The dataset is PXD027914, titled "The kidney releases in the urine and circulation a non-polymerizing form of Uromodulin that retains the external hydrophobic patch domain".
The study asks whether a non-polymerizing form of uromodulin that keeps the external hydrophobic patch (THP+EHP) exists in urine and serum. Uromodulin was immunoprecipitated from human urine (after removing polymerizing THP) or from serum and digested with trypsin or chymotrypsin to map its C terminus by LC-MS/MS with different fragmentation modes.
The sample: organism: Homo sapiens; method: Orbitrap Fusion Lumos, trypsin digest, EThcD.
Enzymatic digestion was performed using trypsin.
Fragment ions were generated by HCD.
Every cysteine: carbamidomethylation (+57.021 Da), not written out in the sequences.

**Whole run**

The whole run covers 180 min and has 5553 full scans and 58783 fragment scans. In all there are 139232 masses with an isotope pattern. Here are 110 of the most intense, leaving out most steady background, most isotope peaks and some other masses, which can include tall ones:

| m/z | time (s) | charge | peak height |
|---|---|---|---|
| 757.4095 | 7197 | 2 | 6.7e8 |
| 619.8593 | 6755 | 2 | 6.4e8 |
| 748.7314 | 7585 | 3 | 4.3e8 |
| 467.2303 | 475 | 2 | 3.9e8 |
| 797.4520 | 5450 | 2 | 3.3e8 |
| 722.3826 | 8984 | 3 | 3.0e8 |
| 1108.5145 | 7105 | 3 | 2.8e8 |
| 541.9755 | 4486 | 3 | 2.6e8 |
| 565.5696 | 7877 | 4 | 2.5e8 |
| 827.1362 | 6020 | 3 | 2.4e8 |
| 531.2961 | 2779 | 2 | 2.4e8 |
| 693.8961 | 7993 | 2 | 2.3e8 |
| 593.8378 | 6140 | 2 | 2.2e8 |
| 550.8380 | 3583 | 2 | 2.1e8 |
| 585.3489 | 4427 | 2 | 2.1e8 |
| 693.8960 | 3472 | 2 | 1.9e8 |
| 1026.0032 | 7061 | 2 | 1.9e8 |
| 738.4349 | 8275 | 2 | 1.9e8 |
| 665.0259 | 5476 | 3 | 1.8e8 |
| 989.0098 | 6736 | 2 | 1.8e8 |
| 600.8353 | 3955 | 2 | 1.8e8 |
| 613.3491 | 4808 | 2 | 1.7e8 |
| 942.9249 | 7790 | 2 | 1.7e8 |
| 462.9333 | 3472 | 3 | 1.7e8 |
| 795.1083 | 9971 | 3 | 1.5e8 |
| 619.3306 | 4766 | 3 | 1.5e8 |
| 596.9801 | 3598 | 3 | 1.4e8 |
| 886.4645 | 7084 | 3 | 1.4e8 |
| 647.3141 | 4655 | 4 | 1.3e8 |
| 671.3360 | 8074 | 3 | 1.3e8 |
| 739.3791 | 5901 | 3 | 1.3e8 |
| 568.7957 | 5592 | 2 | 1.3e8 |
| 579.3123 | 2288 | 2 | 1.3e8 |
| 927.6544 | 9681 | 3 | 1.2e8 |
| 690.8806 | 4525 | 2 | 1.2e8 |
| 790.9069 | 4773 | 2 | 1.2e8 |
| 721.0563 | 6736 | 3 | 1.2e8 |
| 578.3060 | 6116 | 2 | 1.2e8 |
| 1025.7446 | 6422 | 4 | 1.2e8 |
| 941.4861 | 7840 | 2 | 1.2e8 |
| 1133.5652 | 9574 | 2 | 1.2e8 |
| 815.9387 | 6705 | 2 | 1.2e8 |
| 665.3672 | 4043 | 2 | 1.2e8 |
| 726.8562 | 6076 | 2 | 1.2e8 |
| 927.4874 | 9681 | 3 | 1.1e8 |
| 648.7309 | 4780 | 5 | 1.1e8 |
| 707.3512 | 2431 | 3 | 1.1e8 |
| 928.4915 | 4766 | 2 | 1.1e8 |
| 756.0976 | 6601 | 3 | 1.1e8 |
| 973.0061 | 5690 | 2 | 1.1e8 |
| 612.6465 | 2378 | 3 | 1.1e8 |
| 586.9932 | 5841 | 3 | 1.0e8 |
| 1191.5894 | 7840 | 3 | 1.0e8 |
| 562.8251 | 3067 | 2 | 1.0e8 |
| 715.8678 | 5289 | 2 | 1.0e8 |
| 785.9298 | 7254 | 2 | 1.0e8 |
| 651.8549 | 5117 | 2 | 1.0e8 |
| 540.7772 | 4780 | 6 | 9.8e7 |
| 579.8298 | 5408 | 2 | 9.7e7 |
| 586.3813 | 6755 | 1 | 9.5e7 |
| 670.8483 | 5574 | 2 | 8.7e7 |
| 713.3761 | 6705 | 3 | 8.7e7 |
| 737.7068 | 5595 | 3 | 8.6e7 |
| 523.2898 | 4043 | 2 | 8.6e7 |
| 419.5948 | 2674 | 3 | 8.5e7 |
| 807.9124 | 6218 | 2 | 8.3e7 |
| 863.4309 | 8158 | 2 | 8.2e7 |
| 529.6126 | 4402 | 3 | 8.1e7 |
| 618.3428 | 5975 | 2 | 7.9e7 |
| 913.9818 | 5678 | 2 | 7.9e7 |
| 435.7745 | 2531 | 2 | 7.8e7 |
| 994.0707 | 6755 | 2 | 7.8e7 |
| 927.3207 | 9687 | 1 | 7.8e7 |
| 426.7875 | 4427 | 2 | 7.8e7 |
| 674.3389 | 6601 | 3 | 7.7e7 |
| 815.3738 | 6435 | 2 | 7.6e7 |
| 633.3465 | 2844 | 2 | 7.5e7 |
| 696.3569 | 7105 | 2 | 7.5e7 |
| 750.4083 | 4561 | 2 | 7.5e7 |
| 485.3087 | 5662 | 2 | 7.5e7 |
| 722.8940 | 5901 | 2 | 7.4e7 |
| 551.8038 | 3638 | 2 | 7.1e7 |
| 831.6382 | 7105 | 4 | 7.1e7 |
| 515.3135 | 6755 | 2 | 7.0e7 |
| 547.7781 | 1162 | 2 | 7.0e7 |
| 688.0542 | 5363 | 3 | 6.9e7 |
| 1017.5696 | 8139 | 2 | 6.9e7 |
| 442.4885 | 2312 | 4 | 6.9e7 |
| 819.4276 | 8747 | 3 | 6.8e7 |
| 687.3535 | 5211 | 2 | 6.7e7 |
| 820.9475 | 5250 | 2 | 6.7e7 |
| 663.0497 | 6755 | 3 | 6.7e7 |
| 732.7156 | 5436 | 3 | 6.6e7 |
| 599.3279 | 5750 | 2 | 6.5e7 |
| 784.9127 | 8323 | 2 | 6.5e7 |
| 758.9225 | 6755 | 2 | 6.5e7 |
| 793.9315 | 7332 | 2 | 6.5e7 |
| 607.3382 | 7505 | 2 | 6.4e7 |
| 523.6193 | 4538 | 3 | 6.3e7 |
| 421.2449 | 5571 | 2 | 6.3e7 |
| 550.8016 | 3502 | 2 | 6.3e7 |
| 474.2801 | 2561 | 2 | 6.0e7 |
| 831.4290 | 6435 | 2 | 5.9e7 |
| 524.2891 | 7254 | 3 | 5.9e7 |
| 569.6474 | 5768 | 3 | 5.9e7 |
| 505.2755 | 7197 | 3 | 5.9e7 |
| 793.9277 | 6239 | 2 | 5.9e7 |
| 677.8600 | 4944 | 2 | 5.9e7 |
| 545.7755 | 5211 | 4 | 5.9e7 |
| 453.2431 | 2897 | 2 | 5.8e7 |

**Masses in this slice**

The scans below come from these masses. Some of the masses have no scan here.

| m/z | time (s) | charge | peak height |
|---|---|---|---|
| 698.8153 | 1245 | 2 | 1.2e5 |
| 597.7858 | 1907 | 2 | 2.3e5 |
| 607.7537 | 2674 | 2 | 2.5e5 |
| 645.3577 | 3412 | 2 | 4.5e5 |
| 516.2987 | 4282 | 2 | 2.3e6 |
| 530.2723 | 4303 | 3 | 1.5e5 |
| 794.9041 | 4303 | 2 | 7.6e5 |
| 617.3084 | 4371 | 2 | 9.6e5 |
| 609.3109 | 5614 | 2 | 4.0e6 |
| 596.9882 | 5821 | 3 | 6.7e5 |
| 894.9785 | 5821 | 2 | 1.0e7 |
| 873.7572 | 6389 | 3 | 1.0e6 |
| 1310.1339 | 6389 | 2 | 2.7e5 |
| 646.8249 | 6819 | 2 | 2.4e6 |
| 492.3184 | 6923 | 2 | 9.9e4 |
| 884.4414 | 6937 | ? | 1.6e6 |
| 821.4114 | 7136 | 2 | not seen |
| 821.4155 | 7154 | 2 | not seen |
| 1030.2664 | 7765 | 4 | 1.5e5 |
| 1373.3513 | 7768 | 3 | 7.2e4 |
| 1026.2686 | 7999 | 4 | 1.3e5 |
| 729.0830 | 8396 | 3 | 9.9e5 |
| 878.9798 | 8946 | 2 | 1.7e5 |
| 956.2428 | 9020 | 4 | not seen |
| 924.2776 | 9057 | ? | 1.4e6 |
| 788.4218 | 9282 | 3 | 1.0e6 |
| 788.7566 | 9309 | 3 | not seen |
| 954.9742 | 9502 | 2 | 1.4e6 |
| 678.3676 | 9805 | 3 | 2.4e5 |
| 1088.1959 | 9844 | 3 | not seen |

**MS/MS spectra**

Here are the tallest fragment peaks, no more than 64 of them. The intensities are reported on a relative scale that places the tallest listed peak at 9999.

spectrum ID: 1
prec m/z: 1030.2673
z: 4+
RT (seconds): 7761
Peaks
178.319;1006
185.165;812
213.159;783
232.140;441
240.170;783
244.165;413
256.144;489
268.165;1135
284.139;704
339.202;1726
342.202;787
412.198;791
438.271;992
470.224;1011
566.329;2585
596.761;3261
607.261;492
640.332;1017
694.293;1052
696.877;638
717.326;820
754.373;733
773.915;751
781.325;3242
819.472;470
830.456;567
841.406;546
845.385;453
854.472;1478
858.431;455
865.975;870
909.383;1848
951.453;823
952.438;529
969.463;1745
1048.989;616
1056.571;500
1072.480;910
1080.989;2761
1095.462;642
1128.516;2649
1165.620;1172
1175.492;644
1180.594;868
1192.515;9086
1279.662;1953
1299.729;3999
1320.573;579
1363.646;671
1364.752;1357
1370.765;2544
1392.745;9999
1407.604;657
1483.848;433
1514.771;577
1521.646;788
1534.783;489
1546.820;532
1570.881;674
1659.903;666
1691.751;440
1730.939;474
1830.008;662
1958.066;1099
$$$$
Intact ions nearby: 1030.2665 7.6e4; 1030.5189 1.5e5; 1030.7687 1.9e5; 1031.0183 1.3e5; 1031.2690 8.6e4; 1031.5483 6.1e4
Likeliest peptide: IVEVDAARPVDGGLPGIAVQPGVTDGLNSQPWQSSNNM[+15.9949]GR (0.99)
Fragment ions: 232.140 (y2+), 607.261 (y5+), 694.293 (y6+), 781.325 (y7+), 909.383 (y8+), 1095.462 (y9+), 1192.515 (y10+), 596.761 (y10++), 1320.573 (y11+), 1407.604 (y12+), 1521.646 (y13+), 1691.751 (y15+), 1080.989 (y20++), 1363.646 (y26++), 213.159 (b2+), 342.202 (b3+), 854.472 (b8+), 1165.620 (b11+), 1279.662 (b13+), 640.332 (b13++), 1392.745 (b14+), 696.877 (b14++), 1546.820 (b16+), 773.915 (b16++), 1659.903 (b17+), 830.456 (b17++), 1730.939 (b18+), 865.975 (b18++), 1830.008 (b19+), 1958.066 (b20+), 1056.571 (b22++), 717.326 (y7-CH4SO+), 845.385 (y8-CH4SO+), 1128.516 (y10-CH4SO+), 1175.492 (y10-NH3+), 1048.989 (y20-CH4SO++), 1072.480 (y20-NH3++), 185.165 (a2+), 1364.752 (a14+), 256.144 (int PW-CO), 268.165 (int GLP), 284.139 (int PW), 339.202 (int PGIA), 412.198 (int QPW), 438.271 (int PGIAV), 470.224 (int PGVTD), 566.329 (int PGIAVQ)

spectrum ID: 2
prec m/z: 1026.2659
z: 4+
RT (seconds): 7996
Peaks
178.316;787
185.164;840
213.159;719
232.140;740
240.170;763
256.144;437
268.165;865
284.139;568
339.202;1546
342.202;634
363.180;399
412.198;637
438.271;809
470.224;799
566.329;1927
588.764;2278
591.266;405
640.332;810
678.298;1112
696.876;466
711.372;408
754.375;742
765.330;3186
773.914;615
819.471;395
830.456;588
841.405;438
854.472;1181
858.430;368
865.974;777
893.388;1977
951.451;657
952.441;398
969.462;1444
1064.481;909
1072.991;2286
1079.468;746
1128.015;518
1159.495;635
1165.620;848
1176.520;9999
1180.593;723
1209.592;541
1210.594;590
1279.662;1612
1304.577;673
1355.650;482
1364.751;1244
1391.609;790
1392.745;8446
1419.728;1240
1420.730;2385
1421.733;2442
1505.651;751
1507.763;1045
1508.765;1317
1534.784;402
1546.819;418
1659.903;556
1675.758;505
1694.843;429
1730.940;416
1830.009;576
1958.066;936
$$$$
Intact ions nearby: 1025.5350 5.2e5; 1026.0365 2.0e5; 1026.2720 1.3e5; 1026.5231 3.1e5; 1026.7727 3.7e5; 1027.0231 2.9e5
Compared with scan 1, the neutral mass is about 16.01 Da lighter. Recurring here: scan 1's b16++, b17+, b17++, b18+, b18++, b19+, b20+ and y2+. Shifted by that mass: scan 1's y5+ to 591.266, y6+ to 678.298, y7+ to 765.330, y8+ to 893.388, y9+ to 1079.468.
Likeliest peptide: IVEVDAARPVDGGLPGIAVQPGVTDGLNSQPWQSSNNMGR (0.99)
Fragment ions: 232.140 (y2+), 363.180 (y3+), 591.266 (y5+), 678.298 (y6+), 765.330 (y7+), 893.388 (y8+), 1079.468 (y9+), 1176.520 (y10+), 588.764 (y10++), 1304.577 (y11+), 1391.609 (y12+), 1505.651 (y13+), 1675.758 (y15+), 1072.991 (y20++), 1355.650 (y26++), 213.159 (b2+), 342.202 (b3+), 854.472 (b8+), 1165.620 (b11+), 1279.662 (b13+), 640.332 (b13++), 1392.745 (b14+), 696.876 (b14++), 1546.819 (b16+), 773.914 (b16++), 1659.903 (b17+), 830.456 (b17++), 1730.940 (b18+), 865.974 (b18++), 1830.009 (b19+), 1958.066 (b20+), 1159.495 (y10-NH3+), 1064.481 (y20-NH3++), 1128.015 (y21-H2O++), 185.164 (a2+), 1364.751 (a14+), 256.144 (int PW-CO), 268.165 (int GLP), 284.139 (int PW), 339.202 (int PGIA), 412.198 (int QPW), 438.271 (int PGIAV), 470.224 (int PGVTD), 566.329 (int PGIAVQ)

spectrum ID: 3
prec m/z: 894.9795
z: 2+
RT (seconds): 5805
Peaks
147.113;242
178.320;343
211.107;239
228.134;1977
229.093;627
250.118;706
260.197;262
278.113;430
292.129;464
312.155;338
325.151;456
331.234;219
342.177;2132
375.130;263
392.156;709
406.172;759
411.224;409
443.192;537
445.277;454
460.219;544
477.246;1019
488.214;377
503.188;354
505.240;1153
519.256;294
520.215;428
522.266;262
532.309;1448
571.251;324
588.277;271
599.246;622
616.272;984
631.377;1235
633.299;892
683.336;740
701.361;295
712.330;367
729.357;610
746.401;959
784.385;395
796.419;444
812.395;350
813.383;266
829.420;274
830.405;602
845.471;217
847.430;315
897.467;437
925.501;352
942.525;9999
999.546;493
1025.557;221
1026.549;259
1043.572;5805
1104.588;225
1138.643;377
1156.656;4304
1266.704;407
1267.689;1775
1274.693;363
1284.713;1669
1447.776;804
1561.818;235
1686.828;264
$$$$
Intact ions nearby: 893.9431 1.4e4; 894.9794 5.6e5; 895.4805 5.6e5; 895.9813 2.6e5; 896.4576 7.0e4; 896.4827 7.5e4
Likeliest peptide: LNNYQLTPVDVSNAIK (0.99)
Fragment ions: 147.113 (y1+), 260.197 (y2+), 331.234 (y3+), 445.277 (y4+), 532.309 (y5+), 631.377 (y6+), 746.401 (y7+), 845.471 (y8+), 942.525 (y9+), 1156.656 (y11+), 1284.713 (y12+), 1447.776 (y13+), 1561.818 (y14+), 228.134 (b2+), 342.177 (b3+), 505.240 (b4+), 633.299 (b5+), 847.430 (b7+), 925.501 (y9-NH3+), 1026.549 (y10-NH3+), 1138.643 (y11-H2O+), 1266.704 (y12-H2O+), 1267.689 (y12-NH3+), 211.107 (b2-NH3+), 325.151 (b3-NH3+), 488.214 (b4-NH3+), 616.272 (b5-NH3+), 729.357 (b6-NH3+), 829.420 (b7-H2O+), 830.405 (b7-NH3+), 477.246 (a4+), 229.093 (int NN), 250.118 (int NY-CO), 278.113 (int NY), 292.129 (int YQ), 312.155 (int PVD), 392.156 (int NNY), 406.172 (int NYQ), 411.224 (int PVDV), 519.256 (int NYQL), 520.215 (int NNYQ)

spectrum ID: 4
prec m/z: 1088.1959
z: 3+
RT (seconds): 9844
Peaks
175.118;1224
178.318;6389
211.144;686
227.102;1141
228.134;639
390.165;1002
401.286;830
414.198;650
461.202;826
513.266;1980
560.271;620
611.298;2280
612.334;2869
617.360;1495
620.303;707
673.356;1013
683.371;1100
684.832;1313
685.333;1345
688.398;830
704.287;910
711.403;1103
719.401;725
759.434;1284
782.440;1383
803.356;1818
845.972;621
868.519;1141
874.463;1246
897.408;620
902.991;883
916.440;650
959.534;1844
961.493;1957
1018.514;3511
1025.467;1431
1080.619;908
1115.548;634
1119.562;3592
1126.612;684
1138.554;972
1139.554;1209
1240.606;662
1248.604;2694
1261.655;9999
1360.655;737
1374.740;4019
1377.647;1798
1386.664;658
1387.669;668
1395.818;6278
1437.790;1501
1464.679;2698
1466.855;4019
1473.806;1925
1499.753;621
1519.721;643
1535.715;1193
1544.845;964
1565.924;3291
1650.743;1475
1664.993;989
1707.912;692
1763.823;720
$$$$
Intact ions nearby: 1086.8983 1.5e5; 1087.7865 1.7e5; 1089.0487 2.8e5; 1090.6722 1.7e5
Likeliest peptide: SQGFKDYAQITFLLDASEETGSDAASELIR (0.99)
Fragment ions: 175.118 (y1+), 401.286 (y3+), 617.360 (y5+), 688.398 (y6+), 759.434 (y7+), 874.463 (y8+), 961.493 (y9+), 1018.514 (y10+), 1119.562 (y11+), 1248.604 (y12+), 1377.647 (y13+), 1464.679 (y14+), 1535.715 (y15+), 1650.743 (y16+), 1763.823 (y17+), 897.408 (b8+), 1025.467 (b9+), 1138.554 (b10+), 620.303 (b11++), 1386.664 (b12+), 1499.753 (b13+), 611.298 (b11-H2O++), 684.832 (b12-H2O++), 685.333 (b12-H2O++ M+1), 1139.554 (b10+ M+1), 1387.669 (b12+ M+1)
Probably co-isolated: VGAVDAVVAPDKLAEAALNLIK (2+, m/z 1089.13): 228.134 (b3+), 513.266 (b6+), 612.334 (b7+), 711.403 (b8+), 782.440 (b9+), 1395.818 (y13+), 1466.855 (y14+), 1565.924 (y15+), 1664.993 (y16+)

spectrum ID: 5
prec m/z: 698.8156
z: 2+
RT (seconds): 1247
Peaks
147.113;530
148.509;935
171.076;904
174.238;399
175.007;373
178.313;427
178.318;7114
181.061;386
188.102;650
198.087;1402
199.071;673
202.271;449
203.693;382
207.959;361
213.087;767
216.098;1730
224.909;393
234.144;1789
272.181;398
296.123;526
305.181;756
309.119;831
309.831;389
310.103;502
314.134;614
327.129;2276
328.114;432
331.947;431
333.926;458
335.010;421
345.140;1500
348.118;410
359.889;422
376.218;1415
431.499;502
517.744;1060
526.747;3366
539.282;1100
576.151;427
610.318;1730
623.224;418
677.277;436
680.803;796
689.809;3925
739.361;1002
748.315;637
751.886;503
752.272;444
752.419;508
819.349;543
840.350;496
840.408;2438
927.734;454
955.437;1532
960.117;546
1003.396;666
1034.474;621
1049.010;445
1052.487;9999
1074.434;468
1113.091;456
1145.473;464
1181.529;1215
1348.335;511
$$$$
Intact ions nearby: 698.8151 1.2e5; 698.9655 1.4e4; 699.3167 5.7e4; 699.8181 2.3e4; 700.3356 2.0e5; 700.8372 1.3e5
Likeliest peptide: QSEPDTEAYAASK (0.99)
Fragment ions: 147.113 (y1+), 234.144 (y2+), 305.181 (y3+), 376.218 (y4+), 539.282 (y5+), 610.318 (y6+), 739.361 (y7+), 840.408 (y8+), 955.437 (y9+), 1052.487 (y10+), 526.747 (y10++), 1181.529 (y11+), 216.098 (b2+), 345.140 (b3+), 1034.474 (y10-H2O+), 517.744 (y10-H2O++), 198.087 (b2-H2O+), 199.071 (b2-NH3+), 327.129 (b3-H2O+), 328.114 (b3-NH3+), 1003.396 (b9-H2O+), 1074.434 (b10-H2O+), 1145.473 (b11-H2O+), 188.102 (a2+), 689.809 (precursor-H2O++), 213.087 (int PD), 296.123 (int SEP-H2O), 314.134 (int SEP), 677.277 (int PDTEAY)

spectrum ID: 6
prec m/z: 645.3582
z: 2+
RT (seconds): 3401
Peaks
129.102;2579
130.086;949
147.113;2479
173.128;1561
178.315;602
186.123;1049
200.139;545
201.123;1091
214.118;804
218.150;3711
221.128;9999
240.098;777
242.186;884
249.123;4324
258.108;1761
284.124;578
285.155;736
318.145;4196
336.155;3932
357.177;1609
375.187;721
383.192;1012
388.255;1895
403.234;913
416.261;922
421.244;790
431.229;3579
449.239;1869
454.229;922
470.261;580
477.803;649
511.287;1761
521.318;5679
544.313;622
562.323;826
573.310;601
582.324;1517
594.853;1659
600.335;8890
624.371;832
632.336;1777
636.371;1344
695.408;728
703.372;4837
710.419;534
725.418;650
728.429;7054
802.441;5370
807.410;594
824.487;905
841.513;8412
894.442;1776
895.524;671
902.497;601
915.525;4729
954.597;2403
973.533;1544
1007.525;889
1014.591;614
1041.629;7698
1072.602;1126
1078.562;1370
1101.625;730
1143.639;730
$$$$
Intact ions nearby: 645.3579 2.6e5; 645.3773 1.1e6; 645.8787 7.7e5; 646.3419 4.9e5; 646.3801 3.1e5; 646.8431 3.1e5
Likeliest peptide: STSVLVATDVAAR (0.99)
Fragment ions: 416.261 (y4+), 632.336 (y6+), 703.372 (y7+), 802.441 (y8+), 915.525 (y9+), 1014.591 (y10+), 1101.625 (y11+), 375.187 (b4+), 258.108 (b3-H2O+), 357.177 (b4-H2O+), 470.261 (b5-H2O+)
Probably co-isolated: TFSIIKPDAVAK (2+, m/z 645.38): 147.113 (y1+), 218.150 (y2+), 249.123 (b2+), 336.155 (b3+), 388.255 (y4+), 449.239 (b4+), 562.323 (b5+), 600.335 (y6+), 728.429 (y7+), 841.513 (y8+), 902.497 (b8+), 954.597 (y9+), 973.533 (b9+), 1041.629 (y10+), 1072.602 (b10+), 1143.639 (b11+)

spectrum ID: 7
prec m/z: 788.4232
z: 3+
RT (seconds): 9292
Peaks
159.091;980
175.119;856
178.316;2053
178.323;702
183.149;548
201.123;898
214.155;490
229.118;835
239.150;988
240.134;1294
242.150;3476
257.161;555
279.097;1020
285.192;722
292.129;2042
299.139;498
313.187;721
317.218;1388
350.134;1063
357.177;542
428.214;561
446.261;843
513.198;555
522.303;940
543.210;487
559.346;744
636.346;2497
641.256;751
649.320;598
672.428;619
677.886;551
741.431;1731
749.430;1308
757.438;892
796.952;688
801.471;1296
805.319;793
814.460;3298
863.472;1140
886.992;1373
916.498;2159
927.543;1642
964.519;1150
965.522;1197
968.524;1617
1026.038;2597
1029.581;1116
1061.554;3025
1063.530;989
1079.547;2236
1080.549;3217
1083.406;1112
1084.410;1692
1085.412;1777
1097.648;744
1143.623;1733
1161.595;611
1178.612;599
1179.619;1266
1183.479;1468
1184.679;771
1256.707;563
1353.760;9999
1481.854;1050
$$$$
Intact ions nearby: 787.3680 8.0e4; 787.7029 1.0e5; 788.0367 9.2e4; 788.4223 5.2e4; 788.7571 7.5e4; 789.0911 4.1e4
Likeliest peptide: AGIADYYQKPINLDELLEGLK (0.99)
Fragment ions: 317.218 (y3+), 446.261 (y4+), 559.346 (y5+), 672.428 (y6+), 801.471 (y7+), 916.498 (y8+), 1029.581 (y9+), 1143.623 (y10+), 1256.707 (y11+), 1353.760 (y12+), 1481.854 (y13+), 741.431 (y13++), 886.992 (y15++), 968.524 (y16++), 1026.038 (y17++), 1061.554 (y18++), 242.150 (b3+), 313.187 (b4+), 428.214 (b5+), 796.952 (y14-NH3++), 214.155 (a3+), 285.192 (a4+), 201.123 (int LD-CO), 229.118 (int LD), 257.161 (int QK), 279.097 (int DY), 292.129 (int YQ), 350.134 (int ADY), 357.177 (int GIAD), 513.198 (int ADYY)
Probably co-isolated: MKDDEWYDVVDTNLNSLFR (3+, m/z 787.37): 175.119 (y1+), 522.303 (y4+), 636.346 (y5+), 749.430 (y6+), 805.319 (b6+), 863.472 (y7+), 964.519 (y8+), 1079.547 (y9+), 1083.406 (b8+), 1178.612 (y10+)

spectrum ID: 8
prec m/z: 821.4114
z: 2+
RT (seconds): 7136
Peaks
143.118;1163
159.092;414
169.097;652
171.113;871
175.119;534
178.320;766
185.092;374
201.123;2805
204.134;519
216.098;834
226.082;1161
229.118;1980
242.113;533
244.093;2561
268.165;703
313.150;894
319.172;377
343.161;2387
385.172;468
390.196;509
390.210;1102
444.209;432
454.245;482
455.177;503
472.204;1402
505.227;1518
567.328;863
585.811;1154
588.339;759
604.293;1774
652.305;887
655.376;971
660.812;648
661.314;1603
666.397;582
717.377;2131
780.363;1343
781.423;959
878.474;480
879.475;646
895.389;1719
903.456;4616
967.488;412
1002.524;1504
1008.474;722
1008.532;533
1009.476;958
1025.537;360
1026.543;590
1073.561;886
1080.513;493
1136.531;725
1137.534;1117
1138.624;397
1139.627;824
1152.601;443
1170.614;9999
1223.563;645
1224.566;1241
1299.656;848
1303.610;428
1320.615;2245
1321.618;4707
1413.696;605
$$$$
Likeliest peptide: DLNEPAVWLVDGEGK (0.99)
Fragment ions: 204.134 (y2+), 390.196 (y4+), 505.227 (y5+), 604.293 (y6+), 717.377 (y7+), 903.456 (y8+), 1002.524 (y9+), 1073.561 (y10+), 1170.614 (y11+), 585.811 (y11++), 1299.656 (y12+), 1413.696 (y13+), 229.118 (b2+), 343.161 (b3+), 472.204 (b4+), 1152.601 (y11-H2O+), 455.177 (b4-NH3+), 201.123 (a2+), 444.209 (a4+), 169.097 (int PA), 216.098 (int NE-CO), 226.082 (int NE-H2O), 244.093 (int NE), 268.165 (int PAV), 454.245 (int PAVW), 567.328 (int PAVWL), 666.397 (int PAVWLV), 159.092 (imm. W)
Probably co-isolated: AVLKDQPWSLPSGALDQFDASGR (3+, m/z 820.08): 171.113 (b2+), 175.119 (y1+), 319.172 (y3+), 390.210 (y4+), 652.305 (y6+), 655.376 (b6+), 780.363 (y7+), 895.389 (y8+), 1008.474 (y9+), 1025.537 (b9+), 1136.531 (y11+), 1138.624 (b10+), 1223.563 (y12+), 1320.615 (y13+)

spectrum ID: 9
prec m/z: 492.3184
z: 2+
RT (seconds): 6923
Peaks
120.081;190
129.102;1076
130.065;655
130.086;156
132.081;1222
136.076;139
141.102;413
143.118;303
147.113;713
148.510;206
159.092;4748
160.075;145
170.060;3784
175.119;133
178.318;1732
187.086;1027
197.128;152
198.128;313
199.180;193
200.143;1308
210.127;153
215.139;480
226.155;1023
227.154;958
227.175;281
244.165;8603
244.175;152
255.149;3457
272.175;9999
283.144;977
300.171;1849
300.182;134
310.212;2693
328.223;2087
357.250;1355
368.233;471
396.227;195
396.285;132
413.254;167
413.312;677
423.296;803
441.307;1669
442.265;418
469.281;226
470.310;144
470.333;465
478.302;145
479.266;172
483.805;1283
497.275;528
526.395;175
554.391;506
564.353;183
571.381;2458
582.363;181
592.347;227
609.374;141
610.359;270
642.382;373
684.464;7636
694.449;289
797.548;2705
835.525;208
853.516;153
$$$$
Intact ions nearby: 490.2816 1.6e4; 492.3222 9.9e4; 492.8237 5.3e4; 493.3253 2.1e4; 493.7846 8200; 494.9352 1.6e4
Likeliest peptide: WIITLLPK (0.99)
Fragment ions: 147.113 (y1+), 244.165 (y2+), 357.250 (y3+), 470.333 (y4+), 571.381 (y5+), 684.464 (y6+), 797.548 (y7+), 300.171 (b2+), 413.254 (b3+), 129.102 (y1-H2O+), 130.086 (y1-NH3+), 226.155 (y2-H2O+), 227.154 (y4-NH3++), 609.374 (b5-H2O+), 272.175 (a2+), 483.805 (precursor-NH3++), 197.128 (int IT-H2O), 199.180 (int II-CO), 215.139 (int IT), 227.175 (int II), 310.212 (int IIT-H2O), 328.223 (int IIT), 441.307 (int IITL), 159.092 (imm. W)

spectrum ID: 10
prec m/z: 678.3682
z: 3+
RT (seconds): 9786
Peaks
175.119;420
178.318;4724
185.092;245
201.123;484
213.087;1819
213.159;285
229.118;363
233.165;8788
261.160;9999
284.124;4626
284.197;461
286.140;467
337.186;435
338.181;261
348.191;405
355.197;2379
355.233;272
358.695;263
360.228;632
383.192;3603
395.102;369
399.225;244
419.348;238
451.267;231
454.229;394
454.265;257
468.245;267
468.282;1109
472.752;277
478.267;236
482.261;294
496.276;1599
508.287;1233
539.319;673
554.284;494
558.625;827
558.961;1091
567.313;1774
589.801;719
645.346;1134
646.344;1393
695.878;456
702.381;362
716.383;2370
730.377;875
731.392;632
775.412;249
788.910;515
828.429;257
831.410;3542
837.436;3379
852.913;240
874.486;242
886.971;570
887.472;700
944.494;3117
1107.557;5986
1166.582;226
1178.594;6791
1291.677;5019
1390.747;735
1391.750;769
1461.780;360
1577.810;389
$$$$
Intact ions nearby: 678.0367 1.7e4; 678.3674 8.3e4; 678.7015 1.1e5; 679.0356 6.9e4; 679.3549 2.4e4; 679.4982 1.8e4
Likeliest peptide: FLVPDAVLAYIDAHGLYR (0.99)
Fragment ions: 175.119 (y1+), 338.181 (y2+), 451.267 (y3+), 508.287 (y4+), 645.346 (y5+), 716.383 (y6+), 358.695 (y6++), 831.410 (y7+), 944.494 (y8+), 472.752 (y8++), 1107.557 (y9+), 554.284 (y9++), 1178.594 (y10+), 589.801 (y10++), 1291.677 (y11+), 646.344 (y11++), 1390.747 (y12+), 695.878 (y12++), 1461.780 (y13+), 731.392 (y13++), 788.910 (y14++), 837.436 (y15++), 558.625 (y15+++), 886.971 (y16++), 261.160 (b2+), 360.228 (b3+), 828.429 (y15-H2O++), 233.165 (a2+), 185.092 (int PD-CO), 201.123 (int ID-CO), 213.087 (int PD), 213.159 (int LV), 229.118 (int ID), 284.124 (int PDA), 284.197 (int AVL), 286.140 (int DAV), 348.191 (int LAY), 355.233 (int AVLA), 383.192 (int VPDA), 399.225 (int DAVL), 496.276 (int PDAVL), 567.313 (int PDAVLA), 558.961 (y15+++ M+1), 887.472 (y16++ M+1), 1391.750 (y12+ M+1)

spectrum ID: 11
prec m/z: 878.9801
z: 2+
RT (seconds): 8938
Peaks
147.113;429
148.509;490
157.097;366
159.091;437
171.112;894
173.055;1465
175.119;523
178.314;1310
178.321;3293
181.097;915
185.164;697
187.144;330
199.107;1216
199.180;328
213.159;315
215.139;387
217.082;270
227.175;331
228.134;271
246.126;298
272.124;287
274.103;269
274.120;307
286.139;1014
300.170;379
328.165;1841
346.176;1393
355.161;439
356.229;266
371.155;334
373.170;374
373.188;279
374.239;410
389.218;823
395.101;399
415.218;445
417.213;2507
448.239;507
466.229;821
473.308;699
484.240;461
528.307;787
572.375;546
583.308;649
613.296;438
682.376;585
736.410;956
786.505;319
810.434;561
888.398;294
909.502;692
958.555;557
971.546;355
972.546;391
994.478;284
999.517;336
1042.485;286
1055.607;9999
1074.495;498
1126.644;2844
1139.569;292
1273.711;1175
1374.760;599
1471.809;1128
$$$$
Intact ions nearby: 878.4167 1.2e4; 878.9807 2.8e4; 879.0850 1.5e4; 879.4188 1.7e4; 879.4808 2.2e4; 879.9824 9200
Likeliest peptide: [+43.0058]-EIPTFAPGDTIVVQVK (0.90)
Fragment ions: 147.113 (y1+), 374.239 (y3+), 473.308 (y4+), 572.375 (y5+), 786.505 (y7+), 958.555 (y9+), 1055.607 (y10+), 528.307 (y10++), 1126.644 (y11+), 1273.711 (y12+), 1374.760 (y13+), 1471.809 (y14+), 736.410 (y14++), 173.055 (b1+), 286.139 (b2+), 484.240 (b4+), 356.229 (y3-H2O+), 466.229 (b4-H2O+), 613.296 (b5-H2O+), 171.112 (int PT-CO), 181.097 (int PT-H2O), 185.164 (int IV-CO), 187.144 (int TI-CO), 199.107 (int PT), 213.159 (int IV), 215.139 (int TI), 217.082 (int DT), 228.134 (int VQ), 274.103 (int GDT), 328.165 (int PTF-H2O), 346.176 (int PTF), 371.155 (int PGDT), 373.188 (int FAPG), 417.213 (int PTFA), 583.308 (int PGDTIV)

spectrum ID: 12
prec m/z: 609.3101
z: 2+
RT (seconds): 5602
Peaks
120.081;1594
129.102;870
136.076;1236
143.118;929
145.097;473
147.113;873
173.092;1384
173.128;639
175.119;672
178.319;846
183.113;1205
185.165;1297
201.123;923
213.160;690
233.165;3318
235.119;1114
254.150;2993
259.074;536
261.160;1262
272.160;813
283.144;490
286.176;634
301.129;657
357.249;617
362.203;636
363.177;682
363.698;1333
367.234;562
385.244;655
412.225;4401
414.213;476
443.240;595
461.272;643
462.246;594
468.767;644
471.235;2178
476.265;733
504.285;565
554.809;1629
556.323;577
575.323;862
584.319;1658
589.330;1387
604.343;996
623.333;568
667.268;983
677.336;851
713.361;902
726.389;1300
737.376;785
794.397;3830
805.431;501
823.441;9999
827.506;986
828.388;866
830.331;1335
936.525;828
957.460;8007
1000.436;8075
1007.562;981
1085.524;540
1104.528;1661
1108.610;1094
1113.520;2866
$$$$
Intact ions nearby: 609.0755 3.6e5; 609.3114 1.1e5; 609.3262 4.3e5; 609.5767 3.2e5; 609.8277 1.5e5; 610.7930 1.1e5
Likeliest peptide: IFYGNFMAVR (0.99)
Fragment ions: 175.119 (y1+), 476.265 (y4+), 623.333 (y5+), 737.376 (y6+), 794.397 (y7+), 957.460 (y8+), 1104.528 (y9+), 261.160 (b2+), 233.165 (a2+), 120.081 (imm. F), 136.076 (imm. Y)

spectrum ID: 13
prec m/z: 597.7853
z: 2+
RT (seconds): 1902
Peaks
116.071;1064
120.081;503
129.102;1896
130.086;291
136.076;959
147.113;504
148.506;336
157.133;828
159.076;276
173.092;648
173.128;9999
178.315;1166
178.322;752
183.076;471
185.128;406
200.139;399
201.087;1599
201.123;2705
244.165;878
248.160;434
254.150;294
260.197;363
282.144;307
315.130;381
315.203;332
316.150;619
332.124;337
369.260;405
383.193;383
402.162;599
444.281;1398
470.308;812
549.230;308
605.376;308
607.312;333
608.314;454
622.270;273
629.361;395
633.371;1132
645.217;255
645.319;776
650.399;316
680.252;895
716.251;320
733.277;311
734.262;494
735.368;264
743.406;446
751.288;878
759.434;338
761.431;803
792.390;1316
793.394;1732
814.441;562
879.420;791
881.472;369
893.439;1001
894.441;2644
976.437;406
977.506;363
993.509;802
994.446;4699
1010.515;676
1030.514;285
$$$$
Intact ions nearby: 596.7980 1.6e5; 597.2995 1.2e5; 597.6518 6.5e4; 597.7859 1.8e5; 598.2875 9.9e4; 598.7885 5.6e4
Likeliest peptide: TVDSFSNEAKP (0.99)
Fragment ions: 116.071 (y1+), 244.165 (y2+), 315.203 (y3+), 645.319 (y6+), 792.390 (y7+), 879.420 (y8+), 994.446 (y9+), 201.123 (b2+), 316.150 (b3+), 976.437 (y9-H2O+), 173.128 (a2+), 173.092 (int EA-CO), 183.076 (int EA-H2O), 200.139 (int AK), 201.087 (int EA), 315.130 (int NEA), 402.162 (int SNEA), 120.081 (imm. F)

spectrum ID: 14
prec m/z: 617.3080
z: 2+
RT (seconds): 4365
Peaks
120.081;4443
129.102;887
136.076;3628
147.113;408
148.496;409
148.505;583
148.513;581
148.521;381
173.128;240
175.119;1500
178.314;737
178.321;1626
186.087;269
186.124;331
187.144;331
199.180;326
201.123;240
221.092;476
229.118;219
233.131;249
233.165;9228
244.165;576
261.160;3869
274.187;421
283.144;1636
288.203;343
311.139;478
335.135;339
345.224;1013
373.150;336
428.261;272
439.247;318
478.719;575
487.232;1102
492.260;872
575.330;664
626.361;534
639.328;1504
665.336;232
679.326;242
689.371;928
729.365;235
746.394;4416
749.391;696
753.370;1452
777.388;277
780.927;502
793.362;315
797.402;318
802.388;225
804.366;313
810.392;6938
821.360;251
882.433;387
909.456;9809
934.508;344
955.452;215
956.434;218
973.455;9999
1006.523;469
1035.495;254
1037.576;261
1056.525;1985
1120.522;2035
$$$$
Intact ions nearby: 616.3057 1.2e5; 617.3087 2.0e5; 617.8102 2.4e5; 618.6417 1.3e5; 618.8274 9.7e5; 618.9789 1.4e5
Relative to scan 12, this peptide measures about 16.00 Da heavier. The peaks in common include scan 12's b2+ and y1+. Moved by the same mass: that scan's y4+ to 492.260, y5+ to 639.328, y6+ to 753.370, y7+ to 810.392, y8+ to 973.455.
Likeliest peptide: IFYGNFM[+15.9949]AVR (0.99)
Fragment ions: 175.119 (y1+), 274.187 (y2+), 345.224 (y3+), 492.260 (y4+), 639.328 (y5+), 753.370 (y6+), 810.392 (y7+), 973.455 (y8+), 487.232 (y8++), 1120.522 (y9+), 261.160 (b2+), 428.261 (y4-CH4SO+), 575.330 (y5-CH4SO+), 689.371 (y6-CH4SO+), 746.394 (y7-CH4SO+), 793.362 (y7-NH3+), 909.456 (y8-CH4SO+), 956.434 (y8-NH3+), 478.719 (y8-NH3++), 1056.525 (y9-CH4SO+), 233.165 (a2+), 221.092 (int YG), 283.144 (int FY-CO), 311.139 (int FY), 335.135 (int YGN), 120.081 (imm. F), 136.076 (imm. Y)

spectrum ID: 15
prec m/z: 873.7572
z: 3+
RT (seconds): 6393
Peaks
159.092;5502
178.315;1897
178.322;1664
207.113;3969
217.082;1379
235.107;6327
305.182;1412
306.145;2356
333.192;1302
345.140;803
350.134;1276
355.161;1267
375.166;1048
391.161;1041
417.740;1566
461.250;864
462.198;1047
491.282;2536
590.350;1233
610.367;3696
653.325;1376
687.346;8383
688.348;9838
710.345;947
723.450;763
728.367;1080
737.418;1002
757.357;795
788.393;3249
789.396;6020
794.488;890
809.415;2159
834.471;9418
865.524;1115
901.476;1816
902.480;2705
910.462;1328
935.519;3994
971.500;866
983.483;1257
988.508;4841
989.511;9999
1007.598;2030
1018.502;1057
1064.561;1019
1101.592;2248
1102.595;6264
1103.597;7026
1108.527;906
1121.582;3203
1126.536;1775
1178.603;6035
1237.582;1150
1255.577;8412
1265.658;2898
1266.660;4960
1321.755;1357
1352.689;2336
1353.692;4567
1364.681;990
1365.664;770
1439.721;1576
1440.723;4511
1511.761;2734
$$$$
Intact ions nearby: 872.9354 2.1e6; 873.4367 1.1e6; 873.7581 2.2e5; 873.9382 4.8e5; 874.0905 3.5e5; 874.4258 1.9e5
Likeliest peptide: SELSVHGVTSEEWGGETPFVSVSAK (0.99)
Fragment ions: 305.182 (y3+), 491.282 (y5+), 590.350 (y6+), 737.418 (y7+), 834.471 (y8+), 417.740 (y8++), 935.519 (y9+), 1064.561 (y10+), 1121.582 (y11+), 1178.603 (y12+), 1364.681 (y13+), 217.082 (b2+), 653.325 (b6+), 710.345 (b7+), 809.415 (b8+), 910.462 (b9+), 1126.536 (b11+), 1255.577 (b12+), 345.140 (int GGET), 159.092 (imm. W)

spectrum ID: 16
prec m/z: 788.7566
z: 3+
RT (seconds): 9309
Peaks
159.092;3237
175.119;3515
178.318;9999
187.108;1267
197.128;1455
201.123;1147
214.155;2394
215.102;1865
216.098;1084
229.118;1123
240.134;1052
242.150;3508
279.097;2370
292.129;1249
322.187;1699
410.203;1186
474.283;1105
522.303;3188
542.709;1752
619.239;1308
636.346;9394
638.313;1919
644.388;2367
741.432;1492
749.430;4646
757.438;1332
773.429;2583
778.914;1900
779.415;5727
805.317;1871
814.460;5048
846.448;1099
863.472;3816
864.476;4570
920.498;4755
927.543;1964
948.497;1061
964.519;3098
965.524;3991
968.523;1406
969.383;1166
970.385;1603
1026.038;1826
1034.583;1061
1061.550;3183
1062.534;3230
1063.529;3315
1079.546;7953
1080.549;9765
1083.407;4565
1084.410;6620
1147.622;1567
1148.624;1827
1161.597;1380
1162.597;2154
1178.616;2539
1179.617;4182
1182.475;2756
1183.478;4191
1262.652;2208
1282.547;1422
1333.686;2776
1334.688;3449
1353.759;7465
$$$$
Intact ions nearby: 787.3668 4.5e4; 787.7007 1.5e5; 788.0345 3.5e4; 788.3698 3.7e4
Likeliest peptide: AGIADYYQKPINLDELLEGLK isolated at M+1 (0.90)
Fragment ions: 1353.759 (y12+), 741.432 (y13++), 968.523 (y16++), 1026.038 (y17++), 1061.550 (y18++), 242.150 (b3+), 410.203 (b5-H2O+), 214.155 (a3+)

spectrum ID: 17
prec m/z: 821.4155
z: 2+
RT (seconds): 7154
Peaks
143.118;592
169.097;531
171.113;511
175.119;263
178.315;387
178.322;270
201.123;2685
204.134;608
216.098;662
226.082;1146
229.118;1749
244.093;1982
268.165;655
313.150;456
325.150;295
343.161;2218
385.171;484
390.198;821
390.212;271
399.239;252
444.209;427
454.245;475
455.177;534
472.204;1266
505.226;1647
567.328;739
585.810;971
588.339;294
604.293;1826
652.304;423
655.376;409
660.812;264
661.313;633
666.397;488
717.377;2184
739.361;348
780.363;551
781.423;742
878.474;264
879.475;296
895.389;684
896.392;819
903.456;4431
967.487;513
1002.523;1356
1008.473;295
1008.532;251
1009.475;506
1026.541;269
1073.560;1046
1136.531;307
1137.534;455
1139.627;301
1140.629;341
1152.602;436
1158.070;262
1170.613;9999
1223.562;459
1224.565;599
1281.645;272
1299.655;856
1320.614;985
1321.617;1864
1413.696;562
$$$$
Same precursor as scan 8 and at about the same time. Shared peaks include scan 8's y7+, y8+, y9+, y10+, y11+, y11++, y12+ and y13+.
Likeliest peptide: DLNEPAVWLVDGEGK (0.90)
Fragment ions: 204.134 (y2+), 390.198 (y4+), 505.226 (y5+), 604.293 (y6+), 717.377 (y7+), 903.456 (y8+), 1002.523 (y9+), 1073.560 (y10+), 1170.613 (y11+), 585.810 (y11++), 1299.655 (y12+), 1413.696 (y13+), 229.118 (b2+), 343.161 (b3+), 472.204 (b4+), 739.361 (b7+), 1152.602 (y11-H2O+), 1281.645 (y12-H2O+), 325.150 (b3-H2O+), 455.177 (b4-NH3+), 201.123 (a2+), 444.209 (a4+), 169.097 (int PA), 216.098 (int NE-CO), 226.082 (int NE-H2O), 244.093 (int NE), 268.165 (int PAV), 399.239 (int VWL), 454.245 (int PAVW), 567.328 (int PAVWL), 666.397 (int PAVWLV)
Probably co-isolated: AVLKDQPWSLPSGALDQFDASGR (3+, m/z 820.08): 171.113 (b2+), 175.119 (y1+), 390.212 (y4+), 652.304 (y6+), 655.376 (b6+), 780.363 (y7+), 895.389 (y8+), 1008.473 (y9+), 1136.531 (y11+), 1223.562 (y12+), 1320.614 (y13+)

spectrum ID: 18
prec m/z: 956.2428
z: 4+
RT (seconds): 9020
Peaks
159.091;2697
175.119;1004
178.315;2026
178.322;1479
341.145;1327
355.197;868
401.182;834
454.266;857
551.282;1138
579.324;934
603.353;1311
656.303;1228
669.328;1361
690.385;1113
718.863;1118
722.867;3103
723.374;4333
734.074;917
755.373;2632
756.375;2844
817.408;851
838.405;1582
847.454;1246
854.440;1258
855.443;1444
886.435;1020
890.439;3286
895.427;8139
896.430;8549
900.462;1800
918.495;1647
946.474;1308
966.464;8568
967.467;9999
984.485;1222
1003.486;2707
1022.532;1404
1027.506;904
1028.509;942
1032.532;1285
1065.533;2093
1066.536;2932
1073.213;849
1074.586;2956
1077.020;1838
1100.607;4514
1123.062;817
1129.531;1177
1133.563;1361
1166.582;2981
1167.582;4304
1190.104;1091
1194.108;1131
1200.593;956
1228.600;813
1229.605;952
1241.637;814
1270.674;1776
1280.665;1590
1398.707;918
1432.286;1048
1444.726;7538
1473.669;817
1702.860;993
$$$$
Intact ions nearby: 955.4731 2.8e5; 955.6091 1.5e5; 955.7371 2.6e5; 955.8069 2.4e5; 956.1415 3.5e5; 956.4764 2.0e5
Likeliest peptide: unknown

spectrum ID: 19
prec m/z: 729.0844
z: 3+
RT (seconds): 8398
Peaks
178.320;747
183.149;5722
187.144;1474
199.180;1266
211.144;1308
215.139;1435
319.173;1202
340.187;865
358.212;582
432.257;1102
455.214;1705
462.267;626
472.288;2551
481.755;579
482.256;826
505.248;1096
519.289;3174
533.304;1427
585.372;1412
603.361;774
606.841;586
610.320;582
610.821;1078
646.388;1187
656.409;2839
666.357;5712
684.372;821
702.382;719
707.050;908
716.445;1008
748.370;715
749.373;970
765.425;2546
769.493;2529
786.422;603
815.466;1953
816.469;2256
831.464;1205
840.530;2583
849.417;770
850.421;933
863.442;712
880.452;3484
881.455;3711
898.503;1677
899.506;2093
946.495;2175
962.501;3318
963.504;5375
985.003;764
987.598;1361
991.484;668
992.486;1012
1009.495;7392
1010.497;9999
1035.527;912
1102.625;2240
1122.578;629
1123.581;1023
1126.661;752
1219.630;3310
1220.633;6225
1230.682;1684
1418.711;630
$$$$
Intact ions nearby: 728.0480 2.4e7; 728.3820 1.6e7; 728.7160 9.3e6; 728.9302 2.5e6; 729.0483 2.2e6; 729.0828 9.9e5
Likeliest peptide: LPGVVHIPLAELDGQLASLSR (0.90)
Fragment ions: 462.267 (y4+), 533.304 (y5+), 646.388 (y6+), 831.464 (y8+), 946.495 (y9+), 211.144 (b2+), 603.361 (b6+), 716.445 (b7+), 1126.661 (b11+), 358.212 (y3-NH3+), 183.149 (a2+)
Probably co-isolated: LIQDFALALPSLR (2+, m/z 728.93): 472.288 (y4+), 585.372 (y5+), 656.409 (y6+), 769.493 (y7+), 840.530 (y8+), 987.598 (y9+), 1102.625 (y10+), 1230.682 (y11+)

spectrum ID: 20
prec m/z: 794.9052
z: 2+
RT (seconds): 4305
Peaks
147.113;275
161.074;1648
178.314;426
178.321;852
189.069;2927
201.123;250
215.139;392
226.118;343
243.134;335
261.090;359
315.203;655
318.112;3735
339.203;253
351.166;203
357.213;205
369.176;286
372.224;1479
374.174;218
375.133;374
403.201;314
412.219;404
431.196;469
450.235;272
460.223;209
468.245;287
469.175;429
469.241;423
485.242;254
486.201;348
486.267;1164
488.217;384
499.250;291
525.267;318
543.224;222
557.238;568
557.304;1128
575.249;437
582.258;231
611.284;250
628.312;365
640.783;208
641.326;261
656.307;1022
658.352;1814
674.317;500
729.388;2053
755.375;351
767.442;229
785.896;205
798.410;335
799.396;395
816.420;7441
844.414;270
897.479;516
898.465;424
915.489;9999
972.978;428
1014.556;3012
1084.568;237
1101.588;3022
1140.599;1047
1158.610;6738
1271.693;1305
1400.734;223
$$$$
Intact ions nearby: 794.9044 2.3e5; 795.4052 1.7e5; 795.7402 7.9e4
Likeliest peptide: GMELGSVVSATANGPAK (0.99)
Fragment ions: 147.113 (y1+), 315.203 (y3+), 372.224 (y4+), 486.267 (y5+), 557.304 (y6+), 658.352 (y7+), 729.388 (y8+), 816.420 (y9+), 915.489 (y10+), 1014.556 (y11+), 1101.588 (y12+), 1158.610 (y13+), 1271.693 (y14+), 1400.734 (y15+), 189.069 (b2+), 318.112 (b3+), 431.196 (b4+), 488.217 (b5+), 575.249 (b6+), 674.317 (b7+), 201.123 (y2-NH3+), 469.241 (y5-NH3+), 641.326 (y7-NH3+), 798.410 (y9-H2O+), 799.396 (y9-NH3+), 897.479 (y10-H2O+), 898.465 (y10-NH3+), 1084.568 (y12-NH3+), 1140.599 (y13-H2O+), 557.238 (b6-H2O+), 656.307 (b7-H2O+), 755.375 (b8-H2O+), 161.074 (a2+), 403.201 (a4+), 460.223 (a5+), 785.896 (precursor-H2O++), 215.139 (int EL-CO), 226.118 (int GPA), 243.134 (int EL), 261.090 (int ME), 357.213 (int LGSV), 374.174 (int MEL)

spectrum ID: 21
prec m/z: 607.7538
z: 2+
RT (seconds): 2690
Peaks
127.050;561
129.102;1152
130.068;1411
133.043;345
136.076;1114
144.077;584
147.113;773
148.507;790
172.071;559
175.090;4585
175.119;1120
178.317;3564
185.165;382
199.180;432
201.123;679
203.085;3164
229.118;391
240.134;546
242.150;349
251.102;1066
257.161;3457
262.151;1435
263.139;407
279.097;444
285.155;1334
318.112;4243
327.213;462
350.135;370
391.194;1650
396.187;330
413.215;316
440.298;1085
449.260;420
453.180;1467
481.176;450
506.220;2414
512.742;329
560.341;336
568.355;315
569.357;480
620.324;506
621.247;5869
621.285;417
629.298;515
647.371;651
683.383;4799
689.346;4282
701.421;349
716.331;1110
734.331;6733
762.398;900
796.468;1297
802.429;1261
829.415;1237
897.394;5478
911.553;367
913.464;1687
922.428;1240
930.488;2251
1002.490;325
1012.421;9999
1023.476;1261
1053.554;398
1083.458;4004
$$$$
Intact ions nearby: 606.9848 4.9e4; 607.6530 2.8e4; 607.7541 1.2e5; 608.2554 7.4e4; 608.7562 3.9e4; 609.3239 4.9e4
Likeliest peptide: MADYLDDESR (0.99)
Fragment ions: 175.119 (y1+), 262.151 (y2+), 391.194 (y3+), 506.220 (y4+), 621.247 (y5+), 734.331 (y6+), 897.394 (y7+), 1012.421 (y8+), 1083.458 (y9+), 203.085 (b2+), 318.112 (b3+), 481.176 (b4+), 175.090 (a2+), 453.180 (a4+), 201.123 (int LD-CO), 229.118 (int LD), 251.102 (int DY-CO), 279.097 (int DY), 350.135 (int ADY), 136.076 (imm. Y)

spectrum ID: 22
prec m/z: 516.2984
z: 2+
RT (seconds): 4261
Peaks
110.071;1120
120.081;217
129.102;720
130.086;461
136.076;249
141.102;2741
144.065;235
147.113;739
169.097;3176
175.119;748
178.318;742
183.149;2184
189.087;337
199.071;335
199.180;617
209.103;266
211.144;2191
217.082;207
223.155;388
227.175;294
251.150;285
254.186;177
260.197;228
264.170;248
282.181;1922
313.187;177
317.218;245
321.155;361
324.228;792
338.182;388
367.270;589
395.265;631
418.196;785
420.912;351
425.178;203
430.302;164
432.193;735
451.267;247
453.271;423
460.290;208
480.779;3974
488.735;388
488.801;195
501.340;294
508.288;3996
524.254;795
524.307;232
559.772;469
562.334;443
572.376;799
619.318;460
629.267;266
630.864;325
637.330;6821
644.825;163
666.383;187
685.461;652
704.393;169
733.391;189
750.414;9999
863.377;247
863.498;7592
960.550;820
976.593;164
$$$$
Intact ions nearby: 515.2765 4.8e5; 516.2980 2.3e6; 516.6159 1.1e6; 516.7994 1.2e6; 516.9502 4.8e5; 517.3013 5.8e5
Likeliest peptide: APLLEGIYR (0.99)
Fragment ions: 175.119 (y1+), 338.182 (y2+), 451.267 (y3+), 508.288 (y4+), 637.330 (y5+), 750.414 (y6+), 863.498 (y7+), 960.550 (y8+), 480.779 (y8++), 169.097 (b2+), 282.181 (b3+), 395.265 (b4+), 524.307 (b5+), 321.155 (y2-NH3+), 619.318 (y5-H2O+), 733.391 (y6-NH3+), 264.170 (b3-H2O+), 141.102 (a2+), 254.186 (a3+), 367.270 (a4+), 183.149 (int PL-CO), 199.180 (int LL-CO), 211.144 (int PL), 227.175 (int LL), 324.228 (int PLL), 453.271 (int PLLE), 136.076 (imm. Y)
Probably co-isolated: DTAHFGPHLAALGLK (3+, m/z 516.62): 147.113 (y1+), 217.082 (b2+), 260.197 (y2+), 317.218 (y3+), 425.178 (b4+), 430.302 (y4+), 501.340 (y5+), 572.376 (y6+), 629.267 (b6+), 685.461 (y7+), 863.377 (b8+), 976.593 (y10+)

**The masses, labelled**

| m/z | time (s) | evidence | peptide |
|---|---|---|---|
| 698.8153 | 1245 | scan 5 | QSEPDTEAYAASK |
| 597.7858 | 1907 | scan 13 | TVDSFSNEAKP |
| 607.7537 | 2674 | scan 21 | MADYLDDESR |
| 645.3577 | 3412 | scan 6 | STSVLVATDVAAR |
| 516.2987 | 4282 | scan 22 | APLLEGIYR |
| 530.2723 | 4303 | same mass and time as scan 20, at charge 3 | GMELGSVVSATANGPAK |
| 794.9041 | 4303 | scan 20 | GMELGSVVSATANGPAK |
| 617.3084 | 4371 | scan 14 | IFYGNFM[+15.9949]AVR |
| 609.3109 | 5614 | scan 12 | IFYGNFMAVR |
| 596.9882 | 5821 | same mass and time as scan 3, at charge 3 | LNNYQLTPVDVSNAIK |
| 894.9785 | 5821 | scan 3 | LNNYQLTPVDVSNAIK |
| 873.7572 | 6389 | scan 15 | SELSVHGVTSEEWGGETPFVSVSAK |
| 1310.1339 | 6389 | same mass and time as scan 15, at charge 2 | SELSVHGVTSEEWGGETPFVSVSAK |
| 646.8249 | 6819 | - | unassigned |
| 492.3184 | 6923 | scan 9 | WIITLLPK |
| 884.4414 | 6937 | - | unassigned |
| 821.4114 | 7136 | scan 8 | DLNEPAVWLVDGEGK |
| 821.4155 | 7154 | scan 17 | DLNEPAVWLVDGEGK |
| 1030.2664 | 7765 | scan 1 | IVEVDAARPVDGGLPGIAVQPGVTDGLNSQPWQSSNNM[+15.9949]GR |
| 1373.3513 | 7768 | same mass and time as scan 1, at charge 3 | IVEVDAARPVDGGLPGIAVQPGVTDGLNSQPWQSSNNM[+15.9949]GR |
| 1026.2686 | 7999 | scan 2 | IVEVDAARPVDGGLPGIAVQPGVTDGLNSQPWQSSNNMGR |
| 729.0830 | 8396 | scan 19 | LPGVVHIPLAELDGQLASLSR |
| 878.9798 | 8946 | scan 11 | [+43.0058]-EIPTFAPGDTIVVQVK |
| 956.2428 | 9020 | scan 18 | unassigned |
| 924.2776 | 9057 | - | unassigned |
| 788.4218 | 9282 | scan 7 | AGIADYYQKPINLDELLEGLK |
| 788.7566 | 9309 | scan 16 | AGIADYYQKPINLDELLEGLK isolated at M+1 |
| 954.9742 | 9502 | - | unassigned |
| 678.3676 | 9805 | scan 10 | FLVPDAVLAYIDAHGLYR |
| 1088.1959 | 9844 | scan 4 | SQGFKDYAQITFLLDASEETGSDAASELIR |